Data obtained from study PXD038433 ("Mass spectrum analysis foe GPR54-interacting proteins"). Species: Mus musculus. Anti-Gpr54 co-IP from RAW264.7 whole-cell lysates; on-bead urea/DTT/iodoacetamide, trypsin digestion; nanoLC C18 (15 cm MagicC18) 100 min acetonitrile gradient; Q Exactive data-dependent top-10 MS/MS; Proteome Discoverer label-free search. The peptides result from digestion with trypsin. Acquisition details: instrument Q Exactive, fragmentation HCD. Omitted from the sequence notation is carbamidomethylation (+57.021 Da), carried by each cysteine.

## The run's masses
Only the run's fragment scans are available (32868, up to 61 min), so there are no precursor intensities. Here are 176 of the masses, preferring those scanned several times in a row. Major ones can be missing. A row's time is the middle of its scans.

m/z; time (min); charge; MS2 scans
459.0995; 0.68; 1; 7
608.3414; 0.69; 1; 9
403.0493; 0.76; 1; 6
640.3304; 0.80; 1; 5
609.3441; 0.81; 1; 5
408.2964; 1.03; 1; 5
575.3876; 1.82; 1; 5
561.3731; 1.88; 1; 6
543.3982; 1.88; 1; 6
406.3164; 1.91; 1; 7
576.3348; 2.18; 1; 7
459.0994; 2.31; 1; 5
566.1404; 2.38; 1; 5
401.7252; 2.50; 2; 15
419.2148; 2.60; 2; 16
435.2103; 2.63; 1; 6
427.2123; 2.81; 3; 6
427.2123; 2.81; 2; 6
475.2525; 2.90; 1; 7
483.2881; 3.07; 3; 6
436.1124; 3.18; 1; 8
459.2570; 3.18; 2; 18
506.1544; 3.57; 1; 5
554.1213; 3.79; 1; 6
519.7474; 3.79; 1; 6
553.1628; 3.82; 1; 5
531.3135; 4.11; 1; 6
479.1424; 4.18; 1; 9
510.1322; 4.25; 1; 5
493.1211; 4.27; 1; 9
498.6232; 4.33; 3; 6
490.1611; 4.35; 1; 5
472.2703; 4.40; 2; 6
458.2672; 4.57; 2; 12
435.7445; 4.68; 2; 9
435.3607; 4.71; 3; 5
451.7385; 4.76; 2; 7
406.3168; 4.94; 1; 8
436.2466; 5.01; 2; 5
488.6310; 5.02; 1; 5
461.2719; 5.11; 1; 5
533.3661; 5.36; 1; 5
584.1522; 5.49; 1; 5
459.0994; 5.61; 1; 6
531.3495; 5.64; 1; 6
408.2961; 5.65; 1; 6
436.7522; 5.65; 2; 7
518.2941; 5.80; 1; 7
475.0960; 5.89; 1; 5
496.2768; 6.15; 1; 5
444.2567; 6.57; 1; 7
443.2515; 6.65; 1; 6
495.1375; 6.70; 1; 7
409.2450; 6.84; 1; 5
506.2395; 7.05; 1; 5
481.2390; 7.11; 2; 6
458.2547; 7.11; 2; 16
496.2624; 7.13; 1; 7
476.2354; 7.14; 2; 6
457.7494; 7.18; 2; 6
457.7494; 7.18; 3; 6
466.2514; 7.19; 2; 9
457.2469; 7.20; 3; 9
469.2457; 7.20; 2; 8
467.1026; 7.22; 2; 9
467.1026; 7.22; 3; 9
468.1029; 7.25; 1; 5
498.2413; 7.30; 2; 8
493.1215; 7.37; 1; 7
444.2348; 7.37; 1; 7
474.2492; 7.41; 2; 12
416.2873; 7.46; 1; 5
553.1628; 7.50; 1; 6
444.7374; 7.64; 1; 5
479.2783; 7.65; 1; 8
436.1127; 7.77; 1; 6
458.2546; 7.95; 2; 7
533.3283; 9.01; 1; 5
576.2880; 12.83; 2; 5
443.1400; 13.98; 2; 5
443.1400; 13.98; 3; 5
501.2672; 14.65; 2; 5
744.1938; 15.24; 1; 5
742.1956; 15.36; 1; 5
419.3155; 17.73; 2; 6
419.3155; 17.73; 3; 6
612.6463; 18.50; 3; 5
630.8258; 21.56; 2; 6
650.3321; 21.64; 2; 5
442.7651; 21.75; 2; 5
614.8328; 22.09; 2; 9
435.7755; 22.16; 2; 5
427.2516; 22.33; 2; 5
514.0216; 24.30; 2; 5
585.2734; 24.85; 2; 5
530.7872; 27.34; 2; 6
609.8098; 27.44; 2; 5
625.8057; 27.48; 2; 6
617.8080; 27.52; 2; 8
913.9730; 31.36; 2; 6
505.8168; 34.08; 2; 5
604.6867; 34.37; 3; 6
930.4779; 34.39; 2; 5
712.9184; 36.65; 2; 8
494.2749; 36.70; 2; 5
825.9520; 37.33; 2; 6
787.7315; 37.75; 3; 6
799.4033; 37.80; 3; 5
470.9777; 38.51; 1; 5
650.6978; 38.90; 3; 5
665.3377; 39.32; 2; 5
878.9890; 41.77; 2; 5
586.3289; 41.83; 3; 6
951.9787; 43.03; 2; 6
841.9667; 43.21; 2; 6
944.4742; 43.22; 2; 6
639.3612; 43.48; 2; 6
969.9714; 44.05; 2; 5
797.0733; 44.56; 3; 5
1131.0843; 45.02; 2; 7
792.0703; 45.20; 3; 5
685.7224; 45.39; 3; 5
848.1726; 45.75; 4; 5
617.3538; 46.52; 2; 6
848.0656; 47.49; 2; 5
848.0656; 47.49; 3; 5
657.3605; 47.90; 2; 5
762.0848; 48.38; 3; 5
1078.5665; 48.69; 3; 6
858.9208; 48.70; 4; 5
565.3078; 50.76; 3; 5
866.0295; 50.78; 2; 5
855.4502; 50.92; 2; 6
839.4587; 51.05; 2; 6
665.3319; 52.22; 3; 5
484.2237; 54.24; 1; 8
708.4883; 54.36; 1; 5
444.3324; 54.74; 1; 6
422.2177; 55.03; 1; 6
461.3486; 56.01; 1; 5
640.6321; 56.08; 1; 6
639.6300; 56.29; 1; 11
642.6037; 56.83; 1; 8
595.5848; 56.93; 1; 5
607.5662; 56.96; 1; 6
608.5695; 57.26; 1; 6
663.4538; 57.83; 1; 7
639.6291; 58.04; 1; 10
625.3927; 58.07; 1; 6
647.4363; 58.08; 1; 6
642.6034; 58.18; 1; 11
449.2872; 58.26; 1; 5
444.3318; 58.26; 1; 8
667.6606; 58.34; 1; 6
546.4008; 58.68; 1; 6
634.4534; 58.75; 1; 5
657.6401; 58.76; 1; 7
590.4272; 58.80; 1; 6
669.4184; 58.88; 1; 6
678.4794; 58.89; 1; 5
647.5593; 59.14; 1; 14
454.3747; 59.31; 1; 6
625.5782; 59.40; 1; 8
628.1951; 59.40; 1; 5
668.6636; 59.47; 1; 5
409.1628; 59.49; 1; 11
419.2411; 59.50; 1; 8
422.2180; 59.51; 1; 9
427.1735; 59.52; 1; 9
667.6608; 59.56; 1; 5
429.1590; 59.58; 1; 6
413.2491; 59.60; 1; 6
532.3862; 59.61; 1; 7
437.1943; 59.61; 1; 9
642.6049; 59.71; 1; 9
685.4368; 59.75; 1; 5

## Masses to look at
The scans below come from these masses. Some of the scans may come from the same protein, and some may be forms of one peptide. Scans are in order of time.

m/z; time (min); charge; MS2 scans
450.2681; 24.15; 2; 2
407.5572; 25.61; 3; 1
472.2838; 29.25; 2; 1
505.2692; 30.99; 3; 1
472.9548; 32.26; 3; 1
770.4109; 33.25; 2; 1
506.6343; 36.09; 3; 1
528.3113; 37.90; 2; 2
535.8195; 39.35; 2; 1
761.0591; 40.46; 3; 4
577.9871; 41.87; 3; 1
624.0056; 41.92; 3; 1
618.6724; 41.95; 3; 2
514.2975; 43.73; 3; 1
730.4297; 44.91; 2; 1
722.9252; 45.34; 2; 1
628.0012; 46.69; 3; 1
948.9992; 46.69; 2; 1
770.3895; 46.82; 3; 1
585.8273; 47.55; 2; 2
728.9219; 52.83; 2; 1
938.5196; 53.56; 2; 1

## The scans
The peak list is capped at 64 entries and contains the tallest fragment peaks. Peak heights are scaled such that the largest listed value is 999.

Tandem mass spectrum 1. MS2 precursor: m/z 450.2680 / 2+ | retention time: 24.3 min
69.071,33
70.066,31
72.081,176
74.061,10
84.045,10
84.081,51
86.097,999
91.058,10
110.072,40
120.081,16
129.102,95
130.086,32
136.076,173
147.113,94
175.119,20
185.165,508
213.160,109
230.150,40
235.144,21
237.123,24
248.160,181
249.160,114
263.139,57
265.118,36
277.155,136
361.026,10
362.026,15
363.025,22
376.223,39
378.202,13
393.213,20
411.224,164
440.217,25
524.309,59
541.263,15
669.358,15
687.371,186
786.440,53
Top hit: IVYLYTK (confident, 99%)
Explained peaks:
* 147.113 = y1
* 248.160 = y2
* 411.224 = y3
* 524.309 = y4
* 687.371 = y5
* 786.440 = y6
* 213.160 = b2
* 376.223 = b3
* 129.102 = y1-H2O
* 130.086 = y1-NH3
* 230.150 = y2-H2O
* 393.213 = y3-H2O
* 669.358 = y5-H2O
* 185.165 = a2
* 235.144 = int VY-CO
* 237.123 = int YT-CO
* 249.160 = int YL-CO
* 263.139 = int VY
* 265.118 = int YT
* 277.155 = int YL
* 378.202 = int LYT
* 440.217 = int YLY
* 541.263 = int YLYT
* 72.081 = immonium V
* 74.061 = immonium T
* 84.081 = immonium K-NH3
* 86.097 = immonium L/I
* 136.076 = immonium Y

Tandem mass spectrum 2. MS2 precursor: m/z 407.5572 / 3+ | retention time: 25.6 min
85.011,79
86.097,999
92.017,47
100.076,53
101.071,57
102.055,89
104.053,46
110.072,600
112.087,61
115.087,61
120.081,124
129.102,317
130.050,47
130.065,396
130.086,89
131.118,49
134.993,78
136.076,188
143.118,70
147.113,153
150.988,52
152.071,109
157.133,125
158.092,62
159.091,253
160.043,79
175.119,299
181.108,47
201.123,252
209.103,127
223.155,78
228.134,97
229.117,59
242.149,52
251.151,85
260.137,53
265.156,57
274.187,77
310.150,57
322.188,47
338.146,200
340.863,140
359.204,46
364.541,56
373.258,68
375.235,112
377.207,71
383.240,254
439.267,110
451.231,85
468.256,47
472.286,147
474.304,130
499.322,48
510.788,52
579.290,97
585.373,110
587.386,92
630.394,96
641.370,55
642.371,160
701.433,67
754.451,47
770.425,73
Top hit: no peptide assigned

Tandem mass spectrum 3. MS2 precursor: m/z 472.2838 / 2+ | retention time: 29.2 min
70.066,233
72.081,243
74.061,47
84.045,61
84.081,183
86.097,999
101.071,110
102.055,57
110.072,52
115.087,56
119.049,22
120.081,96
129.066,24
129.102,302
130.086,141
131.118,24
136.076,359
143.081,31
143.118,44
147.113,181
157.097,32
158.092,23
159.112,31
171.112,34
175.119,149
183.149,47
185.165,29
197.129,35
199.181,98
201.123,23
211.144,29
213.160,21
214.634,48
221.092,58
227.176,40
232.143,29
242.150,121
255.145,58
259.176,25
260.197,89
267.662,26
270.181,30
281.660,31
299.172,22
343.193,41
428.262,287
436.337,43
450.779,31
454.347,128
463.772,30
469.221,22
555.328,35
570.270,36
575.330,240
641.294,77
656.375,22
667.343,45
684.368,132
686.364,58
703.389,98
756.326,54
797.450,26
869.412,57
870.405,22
Top hit: (carb)-IREIELK (doubtful, 35%)
Explained peaks:
* 147.113 = y1
* 260.197 = y2
* 157.097 = b1
* 555.328 = b4
* 684.368 = b5
* 797.450 = b6
* 130.086 = y1-NH3
* 667.343 = b5-NH3
* 129.102 = a1
* 656.375 = a5
* 463.772 = parent-NH3++
* 84.045 = immonium E-H2O
* 84.081 = immonium K-NH3
* 86.097 = immonium L/I
* 102.055 = immonium E

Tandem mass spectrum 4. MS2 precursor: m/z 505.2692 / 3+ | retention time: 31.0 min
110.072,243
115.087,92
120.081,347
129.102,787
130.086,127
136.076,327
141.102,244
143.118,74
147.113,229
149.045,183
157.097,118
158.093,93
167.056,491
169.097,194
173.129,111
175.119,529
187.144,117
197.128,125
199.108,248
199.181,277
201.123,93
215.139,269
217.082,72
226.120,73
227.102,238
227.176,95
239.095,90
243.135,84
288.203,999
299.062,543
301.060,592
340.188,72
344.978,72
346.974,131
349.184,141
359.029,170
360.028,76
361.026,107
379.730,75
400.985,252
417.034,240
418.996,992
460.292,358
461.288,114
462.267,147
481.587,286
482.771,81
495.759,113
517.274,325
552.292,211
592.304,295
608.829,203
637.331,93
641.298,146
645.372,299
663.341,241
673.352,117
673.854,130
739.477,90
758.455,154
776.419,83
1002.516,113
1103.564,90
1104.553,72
Top hit: APELTDELKNDLR (confident, 99%)
Explained peaks:
* 175.119 = y1
* 288.203 = y2
* 517.274 = y4
* 645.372 = y5
* 758.455 = y6
* 379.730 = y6++
* 1002.516 = y8
* 1103.564 = y9
* 552.292 = y9++
* 608.829 = y10++
* 673.352 = y11++
* 481.587 = y12+++
* 169.097 = b2
* 158.093 = y1-NH3
* 141.102 = a2
* 340.188 = int PEL
* 673.854 = y11++ 13C

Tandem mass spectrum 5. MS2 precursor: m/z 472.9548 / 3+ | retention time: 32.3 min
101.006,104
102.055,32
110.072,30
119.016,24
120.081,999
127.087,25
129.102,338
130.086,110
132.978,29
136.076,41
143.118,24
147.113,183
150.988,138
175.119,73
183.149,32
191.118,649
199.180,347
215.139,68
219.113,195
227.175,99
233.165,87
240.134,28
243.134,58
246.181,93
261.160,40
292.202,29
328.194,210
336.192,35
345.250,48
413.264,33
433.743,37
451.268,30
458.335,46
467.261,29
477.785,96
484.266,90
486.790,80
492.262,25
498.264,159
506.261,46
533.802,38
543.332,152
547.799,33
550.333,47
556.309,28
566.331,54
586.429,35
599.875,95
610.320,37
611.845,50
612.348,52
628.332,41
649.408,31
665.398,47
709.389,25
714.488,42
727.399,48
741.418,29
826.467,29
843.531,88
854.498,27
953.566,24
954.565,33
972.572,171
Top hit: AFLIEEQKIVVK (confident, 99%)
Explained peaks:
* 147.113 = y1
* 246.181 = y2
* 345.250 = y3
* 458.335 = y4
* 586.429 = y5
* 714.488 = y6
* 843.531 = y7
* 972.572 = y8
* 486.790 = y8++
* 543.332 = y9++
* 599.875 = y10++
* 219.113 = b2
* 129.102 = y1-H2O
* 130.086 = y1-NH3
* 413.264 = y7-H2O++
* 954.565 = y8-H2O
* 477.785 = y8-H2O++
* 556.309 = b5-H2O
* 191.118 = a2
* 199.180 = int LI-CO
* 215.139 = int IE-CO
* 227.175 = int LI
* 233.165 = int FL-CO
* 243.134 = int IE
* 261.160 = int FL
* 102.055 = immonium E
* 120.081 = immonium F

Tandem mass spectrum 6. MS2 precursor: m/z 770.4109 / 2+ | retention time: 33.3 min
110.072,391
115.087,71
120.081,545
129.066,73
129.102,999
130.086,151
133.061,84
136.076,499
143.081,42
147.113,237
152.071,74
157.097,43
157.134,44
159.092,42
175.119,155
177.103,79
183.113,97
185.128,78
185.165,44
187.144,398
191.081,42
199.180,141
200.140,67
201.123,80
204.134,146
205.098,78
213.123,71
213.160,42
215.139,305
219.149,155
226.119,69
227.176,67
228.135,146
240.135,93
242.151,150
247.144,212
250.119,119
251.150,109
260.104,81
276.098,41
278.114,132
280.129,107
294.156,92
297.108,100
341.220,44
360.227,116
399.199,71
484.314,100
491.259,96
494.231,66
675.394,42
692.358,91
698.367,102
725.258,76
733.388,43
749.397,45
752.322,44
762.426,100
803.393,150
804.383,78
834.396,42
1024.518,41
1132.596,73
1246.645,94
Top hit: (carb)-LHNELQSGTLSLGK (tentative, 40%)
Explained peaks:
* 147.113 = y1
* 204.134 = y2
* 675.394 = y7
* 762.426 = y8
* 1132.596 = y11
* 1246.645 = y12
* 692.358 = y13++
* 157.097 = b1
* 294.156 = b2
* 130.086 = y1-NH3
* 129.102 = a1
* 494.231 = int HNEL
* 110.072 = immonium H

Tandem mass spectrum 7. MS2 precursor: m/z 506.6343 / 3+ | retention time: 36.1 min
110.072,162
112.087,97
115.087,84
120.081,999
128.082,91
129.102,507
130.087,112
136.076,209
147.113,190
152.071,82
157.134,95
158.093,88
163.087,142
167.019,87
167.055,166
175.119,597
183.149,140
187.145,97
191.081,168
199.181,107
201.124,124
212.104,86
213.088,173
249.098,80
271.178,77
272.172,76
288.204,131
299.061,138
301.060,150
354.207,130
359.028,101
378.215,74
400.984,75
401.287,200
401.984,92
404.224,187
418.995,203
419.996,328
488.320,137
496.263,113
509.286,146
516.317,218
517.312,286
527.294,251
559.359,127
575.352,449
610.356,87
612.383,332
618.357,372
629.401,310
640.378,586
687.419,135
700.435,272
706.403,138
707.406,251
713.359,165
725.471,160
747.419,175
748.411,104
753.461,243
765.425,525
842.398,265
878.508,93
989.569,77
Top hit: RVPSSLIFTIQTR (confident, 99%)
Explained peaks:
* 175.119 = y1
* 404.224 = y3
* 517.312 = y4
* 618.357 = y5
* 765.425 = y6
* 878.508 = y7
* 527.294 = b5
* 640.378 = b6
* 753.461 = b7
* 158.093 = y1-NH3
* 747.419 = y6-H2O
* 120.081 = b2-NH3++
* 509.286 = b5-H2O
* 612.383 = a6
* 725.471 = a7
* 112.087 = immonium R-NH3

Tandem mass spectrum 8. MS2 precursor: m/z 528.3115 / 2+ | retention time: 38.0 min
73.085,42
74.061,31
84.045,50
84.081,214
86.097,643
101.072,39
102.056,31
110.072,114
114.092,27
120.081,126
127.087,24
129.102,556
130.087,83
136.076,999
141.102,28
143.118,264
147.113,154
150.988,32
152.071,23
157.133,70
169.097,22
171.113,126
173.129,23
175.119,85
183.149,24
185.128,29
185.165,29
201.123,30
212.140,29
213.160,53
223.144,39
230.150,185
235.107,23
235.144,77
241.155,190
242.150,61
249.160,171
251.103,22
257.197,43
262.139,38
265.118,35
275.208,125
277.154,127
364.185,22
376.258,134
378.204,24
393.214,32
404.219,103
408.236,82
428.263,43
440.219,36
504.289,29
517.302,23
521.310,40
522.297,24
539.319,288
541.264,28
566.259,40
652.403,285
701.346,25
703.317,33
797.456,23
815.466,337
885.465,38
Top hit: (fo)-IVYLYTKK (fairly confident, 85%)
Explained peaks:
* 147.113 = y1
* 275.208 = y2
* 376.258 = y3
* 539.319 = y4
* 652.403 = y5
* 815.466 = y6
* 408.236 = y6++
* 241.155 = b2
* 404.219 = b3
* 517.302 = b4
* 129.102 = y1-H2O
* 130.087 = y1-NH3
* 257.197 = y2-H2O
* 521.310 = y4-H2O
* 522.297 = y4-NH3
* 797.456 = y6-H2O
* 223.144 = b2-H2O
* 114.092 = a1
* 213.160 = a2
* 212.140 = int TK-H2O
* 230.150 = int TK
* 249.160 = int YL-CO
* 265.118 = int YT
* 277.154 = int YL
* 378.204 = int LYT
* 393.214 = int YTK
* 440.219 = int YLY
* 541.264 = int YLYT
* 74.061 = immonium T
* 84.081 = immonium K-NH3
* 86.097 = immonium L/I
* 136.076 = immonium Y

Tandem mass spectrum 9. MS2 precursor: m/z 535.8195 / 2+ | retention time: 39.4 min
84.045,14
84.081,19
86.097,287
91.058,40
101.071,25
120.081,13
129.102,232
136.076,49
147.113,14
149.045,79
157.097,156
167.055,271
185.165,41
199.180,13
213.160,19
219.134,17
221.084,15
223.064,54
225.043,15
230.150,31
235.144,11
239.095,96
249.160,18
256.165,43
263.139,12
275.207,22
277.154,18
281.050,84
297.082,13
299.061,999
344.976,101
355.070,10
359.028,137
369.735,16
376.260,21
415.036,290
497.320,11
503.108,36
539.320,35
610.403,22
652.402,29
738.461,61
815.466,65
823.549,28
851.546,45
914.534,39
Relative to scan 8, this peptide measures about 15.02 Da heavier. The peaks in common include scan 8's y1, y2, y4, y5 and y6. Moved by the same mass: scan 8's b2 to 256.165.
Top hit: (carb)-IVYLYTKK (leaning, 75%)
Explained peaks:
* 147.113 = y1
* 275.207 = y2
* 539.320 = y4
* 652.402 = y5
* 815.466 = y6
* 914.534 = y7
* 157.097 = b1
* 256.165 = b2
* 129.102 = a1
* 84.081 = immonium K-NH3
* 86.097 = immonium L/I
* 136.076 = immonium Y

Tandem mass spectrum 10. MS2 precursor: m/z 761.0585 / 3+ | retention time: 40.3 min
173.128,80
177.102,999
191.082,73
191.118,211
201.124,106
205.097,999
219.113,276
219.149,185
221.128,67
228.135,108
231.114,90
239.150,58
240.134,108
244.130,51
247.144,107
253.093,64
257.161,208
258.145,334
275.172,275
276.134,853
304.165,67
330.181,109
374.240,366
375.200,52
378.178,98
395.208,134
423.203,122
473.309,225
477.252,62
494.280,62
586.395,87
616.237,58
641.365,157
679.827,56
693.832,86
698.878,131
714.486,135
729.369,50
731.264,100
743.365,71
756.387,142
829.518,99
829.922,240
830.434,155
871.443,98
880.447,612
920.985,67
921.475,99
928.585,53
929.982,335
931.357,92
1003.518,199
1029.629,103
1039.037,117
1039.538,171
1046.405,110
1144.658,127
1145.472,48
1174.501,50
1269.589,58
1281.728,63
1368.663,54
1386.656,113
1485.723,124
Top hit: GFAFVTFDDHDTVDKIVVQK (confident, 99%)
Explained peaks:
* 275.172 = y2
* 374.240 = y3
* 473.309 = y4
* 586.395 = y5
* 714.486 = y6
* 829.518 = y7
* 928.585 = y8
* 1029.629 = y9
* 1144.658 = y10
* 1281.728 = y11
* 641.365 = y11++
* 698.878 = y12++
* 756.387 = y13++
* 829.922 = y14++
* 880.447 = y15++
* 929.982 = y16++
* 1003.518 = y17++
* 1039.037 = y18++
* 205.097 = b2
* 276.134 = b3
* 423.203 = b4
* 257.161 = y2-H2O
* 258.145 = y2-NH3
* 871.443 = y15-H2O++
* 920.985 = y16-H2O++
* 921.475 = y16-NH3++
* 177.102 = a2
* 395.208 = a4
* 173.128 = int VT-CO
* 191.118 = int FA-CO
* 201.124 = int VT
* 219.113 = int FA
* 219.149 = int FV-CO
* 228.135 = int VQ
* 244.130 = int DK
* 247.144 = int FV
* 253.093 = int DH
* 1039.538 = y18++ 13C

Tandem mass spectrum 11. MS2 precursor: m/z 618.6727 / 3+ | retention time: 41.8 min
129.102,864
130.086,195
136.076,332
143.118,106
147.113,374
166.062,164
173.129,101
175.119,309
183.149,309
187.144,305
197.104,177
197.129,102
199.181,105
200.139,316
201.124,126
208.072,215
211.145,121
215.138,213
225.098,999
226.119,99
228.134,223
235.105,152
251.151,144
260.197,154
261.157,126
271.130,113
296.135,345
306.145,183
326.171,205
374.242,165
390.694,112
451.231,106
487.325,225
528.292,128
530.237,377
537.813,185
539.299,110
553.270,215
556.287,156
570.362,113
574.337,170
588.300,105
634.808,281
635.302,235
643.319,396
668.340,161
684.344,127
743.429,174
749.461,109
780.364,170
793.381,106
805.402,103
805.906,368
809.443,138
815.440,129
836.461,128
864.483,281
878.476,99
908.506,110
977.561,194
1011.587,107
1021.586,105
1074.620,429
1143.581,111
Top hit: SHAYAIHPLDYVLNLK (confident, 99%)
Explained peaks:
* 147.113 = y1
* 260.197 = y2
* 374.242 = y3
* 487.325 = y4
* 749.461 = y6
* 864.483 = y7
* 977.561 = y8
* 1074.620 = y9
* 537.813 = y9++
* 815.440 = y14++
* 225.098 = b2
* 296.135 = b3
* 530.237 = b5
* 643.319 = b6
* 390.694 = b7++
* 553.270 = b10++
* 634.808 = b11++
* 684.344 = b12++
* 129.102 = y1-H2O
* 130.086 = y1-NH3
* 197.104 = a2
* 183.149 = int PL-CO
* 200.139 = int LN-CO
* 211.145 = int PL
* 228.134 = int LN
* 251.151 = int IH
* 306.145 = int AYA
* 326.171 = int PLD
* 588.300 = int PLDYV
* 136.076 = immonium Y

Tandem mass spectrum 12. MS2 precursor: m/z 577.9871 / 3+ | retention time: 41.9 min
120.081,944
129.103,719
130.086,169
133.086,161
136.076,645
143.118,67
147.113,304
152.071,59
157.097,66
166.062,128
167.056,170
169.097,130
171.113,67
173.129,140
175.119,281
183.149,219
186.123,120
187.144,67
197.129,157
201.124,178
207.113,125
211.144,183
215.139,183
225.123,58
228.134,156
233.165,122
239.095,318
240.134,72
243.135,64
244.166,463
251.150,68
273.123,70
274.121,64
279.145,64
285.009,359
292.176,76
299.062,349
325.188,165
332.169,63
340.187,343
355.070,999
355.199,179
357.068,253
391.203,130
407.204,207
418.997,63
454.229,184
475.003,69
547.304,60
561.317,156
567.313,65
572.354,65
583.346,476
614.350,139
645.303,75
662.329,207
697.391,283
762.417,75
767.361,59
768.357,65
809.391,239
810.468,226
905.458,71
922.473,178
Top hit: GKFSAGNFLINPLEPK (confident, 99%)
Explained peaks:
* 147.113 = y1
* 244.166 = y2
* 583.346 = y5
* 292.176 = y5++
* 697.391 = y6
* 810.468 = y7
* 186.123 = b2
* 662.329 = b7
* 809.391 = b8
* 922.473 = b9
* 129.103 = y1-H2O
* 130.086 = y1-NH3
* 355.199 = y3-H2O
* 340.187 = y6-H2O++
* 169.097 = b2-NH3
* 645.303 = b7-NH3
* 905.458 = b9-NH3
* 325.188 = int INP
* 454.229 = int NPLE
* 120.081 = immonium F

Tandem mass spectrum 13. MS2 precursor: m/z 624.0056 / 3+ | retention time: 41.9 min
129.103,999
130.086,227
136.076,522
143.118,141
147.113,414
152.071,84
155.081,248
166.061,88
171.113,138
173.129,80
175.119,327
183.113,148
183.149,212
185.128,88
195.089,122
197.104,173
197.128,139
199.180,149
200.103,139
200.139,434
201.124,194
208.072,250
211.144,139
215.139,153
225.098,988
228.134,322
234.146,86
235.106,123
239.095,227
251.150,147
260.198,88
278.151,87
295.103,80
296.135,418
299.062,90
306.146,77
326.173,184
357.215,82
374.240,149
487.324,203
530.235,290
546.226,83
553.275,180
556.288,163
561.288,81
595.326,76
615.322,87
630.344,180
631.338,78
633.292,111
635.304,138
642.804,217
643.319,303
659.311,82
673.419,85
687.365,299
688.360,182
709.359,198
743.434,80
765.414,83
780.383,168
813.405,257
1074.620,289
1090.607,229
Relative to scan 11, the neutral mass is about 16.00 Da heavier. Shared peaks include scan 11's b2, b3, b5, b6, y1, y2, y3 and y4. Moved by the same mass, divided by the ion's charge: that scan's b11++ to 642.804, y9 to 1090.607.
Top hit: SHAYAIHP(ox)LDYVLNLK (tentative, 55%)
Explained peaks:
* 147.113 = y1
* 260.198 = y2
* 374.240 = y3
* 487.324 = y4
* 1090.607 = y9
* 225.098 = b2
* 296.135 = b3
* 530.235 = b5
* 643.319 = b6
* 780.383 = b7
* 642.804 = b11++
* 129.103 = y1-H2O
* 130.086 = y1-NH3
* 357.215 = y3-NH3
* 197.104 = a2
* 615.322 = a6
* 306.146 = int AYA
* 136.076 = immonium Y

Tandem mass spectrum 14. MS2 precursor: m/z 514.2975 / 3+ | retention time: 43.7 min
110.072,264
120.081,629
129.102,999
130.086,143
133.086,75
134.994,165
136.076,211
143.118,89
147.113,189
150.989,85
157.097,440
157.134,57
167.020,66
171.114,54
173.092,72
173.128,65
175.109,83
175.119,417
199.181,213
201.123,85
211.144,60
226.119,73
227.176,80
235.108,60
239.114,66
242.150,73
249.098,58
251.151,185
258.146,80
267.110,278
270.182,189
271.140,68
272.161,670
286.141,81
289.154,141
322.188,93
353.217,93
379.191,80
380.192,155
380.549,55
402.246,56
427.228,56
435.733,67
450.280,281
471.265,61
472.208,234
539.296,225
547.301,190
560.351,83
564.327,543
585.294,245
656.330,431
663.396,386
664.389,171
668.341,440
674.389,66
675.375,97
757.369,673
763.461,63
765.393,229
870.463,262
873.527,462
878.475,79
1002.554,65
Top hit: (fo)-FLLHEPIVNKFR (leaning, 80%)
Explained peaks:
* 175.119 = y1
* 322.188 = y2
* 450.280 = y3
* 564.327 = y4
* 663.396 = y5
* 873.527 = y7
* 1002.554 = y8
* 380.549 = y9+++
* 289.154 = b2
* 402.246 = b3
* 539.296 = b4
* 668.341 = b5
* 765.393 = b6
* 878.475 = b7
* 547.301 = y4-NH3
* 674.389 = y11-H2O++
* 271.140 = b2-H2O
* 675.375 = b11-NH3++
* 380.192 = int LHE
* 110.072 = immonium H
* 120.081 = immonium F

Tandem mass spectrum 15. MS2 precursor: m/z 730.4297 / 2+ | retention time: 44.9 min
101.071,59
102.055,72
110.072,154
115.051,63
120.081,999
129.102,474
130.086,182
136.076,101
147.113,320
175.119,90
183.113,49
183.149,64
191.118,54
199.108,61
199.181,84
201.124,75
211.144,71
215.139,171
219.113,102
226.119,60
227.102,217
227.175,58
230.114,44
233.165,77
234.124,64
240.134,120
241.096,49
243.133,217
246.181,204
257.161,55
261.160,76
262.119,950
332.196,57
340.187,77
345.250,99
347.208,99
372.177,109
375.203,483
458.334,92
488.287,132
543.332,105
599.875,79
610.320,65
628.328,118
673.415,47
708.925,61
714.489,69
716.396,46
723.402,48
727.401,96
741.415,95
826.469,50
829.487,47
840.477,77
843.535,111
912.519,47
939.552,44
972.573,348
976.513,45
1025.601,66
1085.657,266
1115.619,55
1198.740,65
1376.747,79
Against scan 5, the neutral mass is about 43.00 Da heavier. Shared peaks include scan 5's y2, y3, y4, y6, y7, y8, y9++ and y10++. Shifted by that mass: scan 5's b2 to 262.119.
Top hit: (carb)-AFLIEEQKIVVK (fairly confident, 85%)
Explained peaks:
* 147.113 = y1
* 246.181 = y2
* 345.250 = y3
* 458.334 = y4
* 714.489 = y6
* 843.535 = y7
* 972.573 = y8
* 1085.657 = y9
* 543.332 = y9++
* 1198.740 = y10
* 599.875 = y10++
* 673.415 = y11++
* 115.051 = b1
* 262.119 = b2
* 375.203 = b3
* 488.287 = b4
* 1115.619 = b9
* 129.102 = y1-H2O
* 130.086 = y1-NH3
* 234.124 = a2
* 347.208 = a3
* 199.181 = int LI-CO
* 215.139 = int IE-CO
* 227.175 = int LI
* 233.165 = int FL-CO
* 243.133 = int IE
* 257.161 = int QK
* 261.160 = int FL
* 372.177 = int IEE
* 101.071 = immonium Q
* 102.055 = immonium E
* 120.081 = immonium F

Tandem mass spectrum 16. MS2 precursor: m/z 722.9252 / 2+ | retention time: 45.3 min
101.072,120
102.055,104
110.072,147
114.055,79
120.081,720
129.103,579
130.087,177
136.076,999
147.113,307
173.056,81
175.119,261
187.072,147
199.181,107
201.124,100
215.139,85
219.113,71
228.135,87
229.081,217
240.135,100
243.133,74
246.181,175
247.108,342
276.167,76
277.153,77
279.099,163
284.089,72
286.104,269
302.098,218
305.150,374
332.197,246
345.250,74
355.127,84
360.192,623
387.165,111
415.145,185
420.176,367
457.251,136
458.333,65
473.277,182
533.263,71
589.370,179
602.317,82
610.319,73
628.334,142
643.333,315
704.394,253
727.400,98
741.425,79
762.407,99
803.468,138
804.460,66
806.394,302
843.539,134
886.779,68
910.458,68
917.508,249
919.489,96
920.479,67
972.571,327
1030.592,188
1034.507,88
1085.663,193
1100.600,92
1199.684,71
Against scan 5, the neutral mass is about 27.99 Da heavier. The peaks in common include scan 5's y1, y2, y3, y4 and y8. Shifted by that mass: scan 5's b2 to 247.108.
Top hit: (fo)-AFLIEEQKIVVK (fairly confident, 85%)
Explained peaks:
* 147.113 = y1
* 246.181 = y2
* 345.250 = y3
* 458.333 = y4
* 972.571 = y8
* 1085.663 = y9
* 247.108 = b2
* 360.192 = b3
* 473.277 = b4
* 602.317 = b5
* 1100.600 = b9
* 129.103 = y1-H2O
* 130.087 = y1-NH3
* 219.113 = a2
* 332.197 = a3
* 101.072 = immonium Q
* 102.055 = immonium E
* 120.081 = immonium F

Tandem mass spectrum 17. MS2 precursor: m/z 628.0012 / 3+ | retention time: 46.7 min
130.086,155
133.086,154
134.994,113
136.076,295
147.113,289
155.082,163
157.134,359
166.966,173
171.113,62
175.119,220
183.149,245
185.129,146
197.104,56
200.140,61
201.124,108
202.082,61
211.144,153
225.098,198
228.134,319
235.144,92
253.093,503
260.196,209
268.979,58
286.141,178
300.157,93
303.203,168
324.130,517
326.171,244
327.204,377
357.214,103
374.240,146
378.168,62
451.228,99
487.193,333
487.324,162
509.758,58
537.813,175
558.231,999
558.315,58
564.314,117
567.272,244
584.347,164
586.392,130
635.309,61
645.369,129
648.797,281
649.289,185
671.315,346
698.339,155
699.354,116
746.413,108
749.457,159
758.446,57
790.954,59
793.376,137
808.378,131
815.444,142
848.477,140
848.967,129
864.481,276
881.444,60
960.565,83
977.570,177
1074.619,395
Compared with scan 11, the neutral mass is about 27.99 Da heavier. The peaks in common include scan 11's y2, y3, y4, y6, y7, y8, y9 and y9++. Shifted by that mass, divided by the ion's charge: scan 11's b3 to 324.130, b5 to 558.231, b6 to 671.315, b10++ to 567.272, b11++ to 648.797.
Top hit: (fo)-SHAYAIHPLDYVLNLK (fairly confident, 85%)
Explained peaks:
* 147.113 = y1
* 260.196 = y2
* 374.240 = y3
* 487.324 = y4
* 586.392 = y5
* 749.457 = y6
* 864.481 = y7
* 977.570 = y8
* 1074.619 = y9
* 537.813 = y9++
* 253.093 = b2
* 324.130 = b3
* 487.193 = b4
* 558.231 = b5
* 671.315 = b6
* 808.378 = b7
* 509.758 = b9++
* 567.272 = b10++
* 648.797 = b11++
* 698.339 = b12++
* 130.086 = y1-NH3
* 357.214 = y3-NH3
* 225.098 = a2
* 157.134 = int AI-CO
* 183.149 = int PL-CO
* 185.129 = int AI
* 200.140 = int LN-CO
* 211.144 = int PL
* 228.134 = int LN
* 326.171 = int PLD
* 327.204 = int VLN
* 378.168 = int DYV
* 136.076 = immonium Y

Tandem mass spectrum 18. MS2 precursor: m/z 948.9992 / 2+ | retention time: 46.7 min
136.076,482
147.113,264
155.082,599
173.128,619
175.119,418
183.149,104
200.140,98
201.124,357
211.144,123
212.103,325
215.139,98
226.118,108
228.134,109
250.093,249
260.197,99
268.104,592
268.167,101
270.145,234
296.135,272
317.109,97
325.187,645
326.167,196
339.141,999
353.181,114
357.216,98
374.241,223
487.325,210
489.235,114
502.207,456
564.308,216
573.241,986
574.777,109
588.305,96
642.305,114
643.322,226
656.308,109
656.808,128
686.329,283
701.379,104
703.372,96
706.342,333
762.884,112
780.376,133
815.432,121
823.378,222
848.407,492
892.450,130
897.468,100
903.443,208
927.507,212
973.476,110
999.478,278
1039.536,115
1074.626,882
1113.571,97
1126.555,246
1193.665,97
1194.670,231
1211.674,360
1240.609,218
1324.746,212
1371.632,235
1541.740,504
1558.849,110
Relative to scan 11, this peptide measures about 42.99 Da heavier. The peaks in common include that scan's y1, y2, y3, y4 and y9. Moved by the same mass, divided by the ion's charge: that scan's b10++ to 574.777, b11++ to 656.308.
Top hit: (carb)-SHAYAIHPLDYVLNLK (fairly confident, 90%)
Explained peaks:
* 147.113 = y1
* 260.197 = y2
* 374.241 = y3
* 487.325 = y4
* 1074.626 = y9
* 1211.674 = y10
* 1324.746 = y11
* 1558.849 = y13
* 268.104 = b2
* 339.141 = b3
* 502.207 = b4
* 573.241 = b5
* 686.329 = b6
* 823.378 = b7
* 574.777 = b10++
* 656.308 = b11++
* 357.216 = y3-NH3
* 1193.665 = y10-H2O
* 1194.670 = y10-NH3
* 250.093 = b2-H2O
* 183.149 = int PL-CO
* 200.140 = int LN-CO
* 211.144 = int PL
* 228.134 = int LN
* 489.235 = int PLDY
* 588.305 = int PLDYV
* 136.076 = immonium Y
* 656.808 = b11++ 13C

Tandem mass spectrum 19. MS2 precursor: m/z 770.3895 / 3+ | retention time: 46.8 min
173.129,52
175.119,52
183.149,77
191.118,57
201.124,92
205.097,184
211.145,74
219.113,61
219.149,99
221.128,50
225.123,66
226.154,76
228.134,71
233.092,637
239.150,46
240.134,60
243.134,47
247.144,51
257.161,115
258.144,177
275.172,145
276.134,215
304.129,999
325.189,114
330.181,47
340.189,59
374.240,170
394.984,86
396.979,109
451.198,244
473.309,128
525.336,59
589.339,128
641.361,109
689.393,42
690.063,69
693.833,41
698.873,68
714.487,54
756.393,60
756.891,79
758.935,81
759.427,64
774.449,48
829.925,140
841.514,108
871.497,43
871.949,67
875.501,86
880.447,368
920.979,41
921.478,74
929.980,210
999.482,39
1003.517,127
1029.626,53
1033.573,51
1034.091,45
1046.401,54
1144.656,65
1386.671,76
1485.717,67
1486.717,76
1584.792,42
Relative to scan 10, this peptide measures about 27.99 Da heavier. Recurring here: that scan's y10, y11++, y12++, y13++, y14++, y15++, y16++ and y17++. Shifted by that mass: scan 10's b2 to 233.092, b3 to 304.129, b4 to 451.198.
Top hit: (fo)-GFAFVTFDDHDTVDKIVVQK (fairly confident, 85%)
Explained peaks:
* 275.172 = y2
* 374.240 = y3
* 473.309 = y4
* 714.487 = y6
* 1029.626 = y9
* 1144.656 = y10
* 641.361 = y11++
* 698.873 = y12++
* 756.393 = y13++
* 829.925 = y14++
* 880.447 = y15++
* 929.980 = y16++
* 1003.517 = y17++
* 233.092 = b2
* 304.129 = b3
* 451.198 = b4
* 257.161 = y2-H2O
* 258.144 = y2-NH3
* 920.979 = y16-H2O++
* 205.097 = a2
* 276.134 = a3
* 173.129 = int VT-CO
* 191.118 = int FA-CO
* 201.124 = int VT
* 219.113 = int FA
* 219.149 = int FV-CO
* 228.134 = int VQ
* 247.144 = int FV
* 756.891 = y13++ 13C
* 921.478 = y16-H2O++ 13C

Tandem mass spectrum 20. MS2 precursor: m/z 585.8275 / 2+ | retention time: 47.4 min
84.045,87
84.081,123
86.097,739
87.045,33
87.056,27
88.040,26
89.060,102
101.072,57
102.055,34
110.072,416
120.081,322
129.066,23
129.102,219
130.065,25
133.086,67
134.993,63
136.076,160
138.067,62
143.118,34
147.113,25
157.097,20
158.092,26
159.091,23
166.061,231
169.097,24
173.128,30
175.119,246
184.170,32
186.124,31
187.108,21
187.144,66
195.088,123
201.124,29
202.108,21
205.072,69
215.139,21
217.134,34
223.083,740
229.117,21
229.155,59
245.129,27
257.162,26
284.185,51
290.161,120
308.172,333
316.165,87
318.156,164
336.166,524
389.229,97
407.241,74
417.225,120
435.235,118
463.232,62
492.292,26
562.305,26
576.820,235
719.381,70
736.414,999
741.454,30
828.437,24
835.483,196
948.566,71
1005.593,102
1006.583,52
Top hit: (fo)-HGLVPFAFVR (fairly confident, 85%)
Explained peaks:
* 175.119 = y1
* 492.292 = y4
* 736.414 = y6
* 835.483 = y7
* 948.566 = y8
* 1005.593 = y9
* 166.061 = b1
* 223.083 = b2
* 336.166 = b3
* 435.235 = b4
* 158.092 = y1-NH3
* 257.162 = y2-NH3
* 719.381 = y6-NH3
* 205.072 = b2-H2O
* 318.156 = b3-H2O
* 417.225 = b4-H2O
* 138.067 = a1
* 195.088 = a2
* 308.172 = a3
* 407.241 = a4
* 576.820 = parent-H2O++
* 217.134 = int PF-CO
* 245.129 = int PF
* 316.165 = int PFA
* 463.232 = int PFAF
* 562.305 = int PFAFV
* 86.097 = immonium L/I
* 110.072 = immonium H
* 120.081 = immonium F

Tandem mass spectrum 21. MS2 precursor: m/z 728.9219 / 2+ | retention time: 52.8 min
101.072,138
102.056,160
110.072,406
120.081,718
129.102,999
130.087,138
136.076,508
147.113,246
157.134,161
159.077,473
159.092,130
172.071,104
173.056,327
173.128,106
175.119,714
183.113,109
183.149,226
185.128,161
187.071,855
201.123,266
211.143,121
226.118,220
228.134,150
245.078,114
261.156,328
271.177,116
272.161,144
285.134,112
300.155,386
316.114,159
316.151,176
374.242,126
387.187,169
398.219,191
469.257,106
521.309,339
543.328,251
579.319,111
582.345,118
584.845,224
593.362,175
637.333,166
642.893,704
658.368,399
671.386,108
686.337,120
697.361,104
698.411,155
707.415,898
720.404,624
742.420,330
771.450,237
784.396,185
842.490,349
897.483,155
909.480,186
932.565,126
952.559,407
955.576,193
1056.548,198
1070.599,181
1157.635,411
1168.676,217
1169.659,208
Top hit: (carb)-EVPREALAFIIR (leaning, 65%)
Explained peaks:
* 175.119 = y1
* 932.565 = y8
* 593.362 = y10++
* 642.893 = y11++
* 173.056 = b1
* 909.480 = b8
* 1056.548 = b9
* 271.177 = y2-NH3
* 1168.676 = y10-NH3
* 584.845 = y10-NH3++
* 720.404 = parent-NH3++
* 374.242 = int FII
* 102.056 = immonium E
* 120.081 = immonium F

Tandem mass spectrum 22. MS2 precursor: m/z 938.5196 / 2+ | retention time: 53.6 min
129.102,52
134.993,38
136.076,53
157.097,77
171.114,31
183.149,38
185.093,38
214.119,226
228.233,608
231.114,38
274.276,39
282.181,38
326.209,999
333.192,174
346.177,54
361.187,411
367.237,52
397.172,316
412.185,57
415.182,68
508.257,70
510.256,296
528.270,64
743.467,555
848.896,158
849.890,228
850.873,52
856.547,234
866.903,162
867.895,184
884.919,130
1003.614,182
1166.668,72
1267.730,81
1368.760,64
Top hit: (carb)-LGFFTTYFLPLATTLK (fairly confident, 90%)
Explained peaks:
* 743.467 = y7
* 856.547 = y8
* 1003.614 = y9
* 1166.668 = y10
* 1267.730 = y11
* 1368.760 = y12
* 157.097 = b1
* 214.119 = b2
* 361.187 = b3
* 508.257 = b4
* 129.102 = a1
* 333.192 = a3
* 282.181 = int PLA
* 412.185 = int TYF
* 136.076 = immonium Y

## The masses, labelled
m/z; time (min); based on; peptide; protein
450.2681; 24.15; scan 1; IVYLYTK; Rpl34
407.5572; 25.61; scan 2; unassigned; -
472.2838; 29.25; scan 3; (carb)-IREIELK (only a guess); Srsf9 (or a close relative), if the peptide is right
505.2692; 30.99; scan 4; APELTDELKNDLR; Dnttip2
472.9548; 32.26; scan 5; AFLIEEQKIVVK; Rpl34
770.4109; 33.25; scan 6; (carb)-LHNELQSGTLSLGK (only a guess); Rrp12, if the peptide is right
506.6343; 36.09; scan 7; RVPSSLIFTIQTR; Oasl1
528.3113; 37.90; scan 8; (fo)-IVYLYTKK; Rpl34
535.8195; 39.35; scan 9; (carb)-IVYLYTKK (uncertain); Rpl34, if the peptide is right
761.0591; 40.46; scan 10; GFAFVTFDDHDTVDKIVVQK; Hnrnpa3
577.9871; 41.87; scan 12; GKFSAGNFLINPLEPK; Srpk1
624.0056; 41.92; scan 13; SHAYAIHP(ox)LDYVLNLK (uncertain); Oasl1, if the peptide is right
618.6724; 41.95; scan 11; SHAYAIHPLDYVLNLK; Oasl1
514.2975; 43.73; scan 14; (fo)-FLLHEPIVNKFR (uncertain); Pes1, if the peptide is right
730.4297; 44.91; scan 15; (carb)-AFLIEEQKIVVK; Rpl34
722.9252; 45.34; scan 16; (fo)-AFLIEEQKIVVK; Rpl34
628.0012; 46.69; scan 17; (fo)-SHAYAIHPLDYVLNLK; Oasl1
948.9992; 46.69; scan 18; (carb)-SHAYAIHPLDYVLNLK; Oasl1
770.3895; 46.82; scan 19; (fo)-GFAFVTFDDHDTVDKIVVQK; Hnrnpa3
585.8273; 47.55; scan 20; (fo)-HGLVPFAFVR; Srsf9
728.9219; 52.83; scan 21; (carb)-EVPREALAFIIR (uncertain); Pes1, if the peptide is right
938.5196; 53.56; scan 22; (carb)-LGFFTTYFLPLATTLK; Rrp12

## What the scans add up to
- Scans 1, 5, 8, 15 and 16: 3 peptides of Large ribosomal subunit protein eL34 (Rpl34, Q9D1R9). These scans cover residues 30-37 and 94-105 of its 117 residues. Scan 9 may belong here too.
- Scans 7, 11, 17 and 18: 2 peptides of 2'-5'-oligoadenylate synthase-like protein 1 (Oasl1, Q8VI94). These scans cover residues 131-143 and 441-456 of its 511 residues. Scan 13 may belong here too.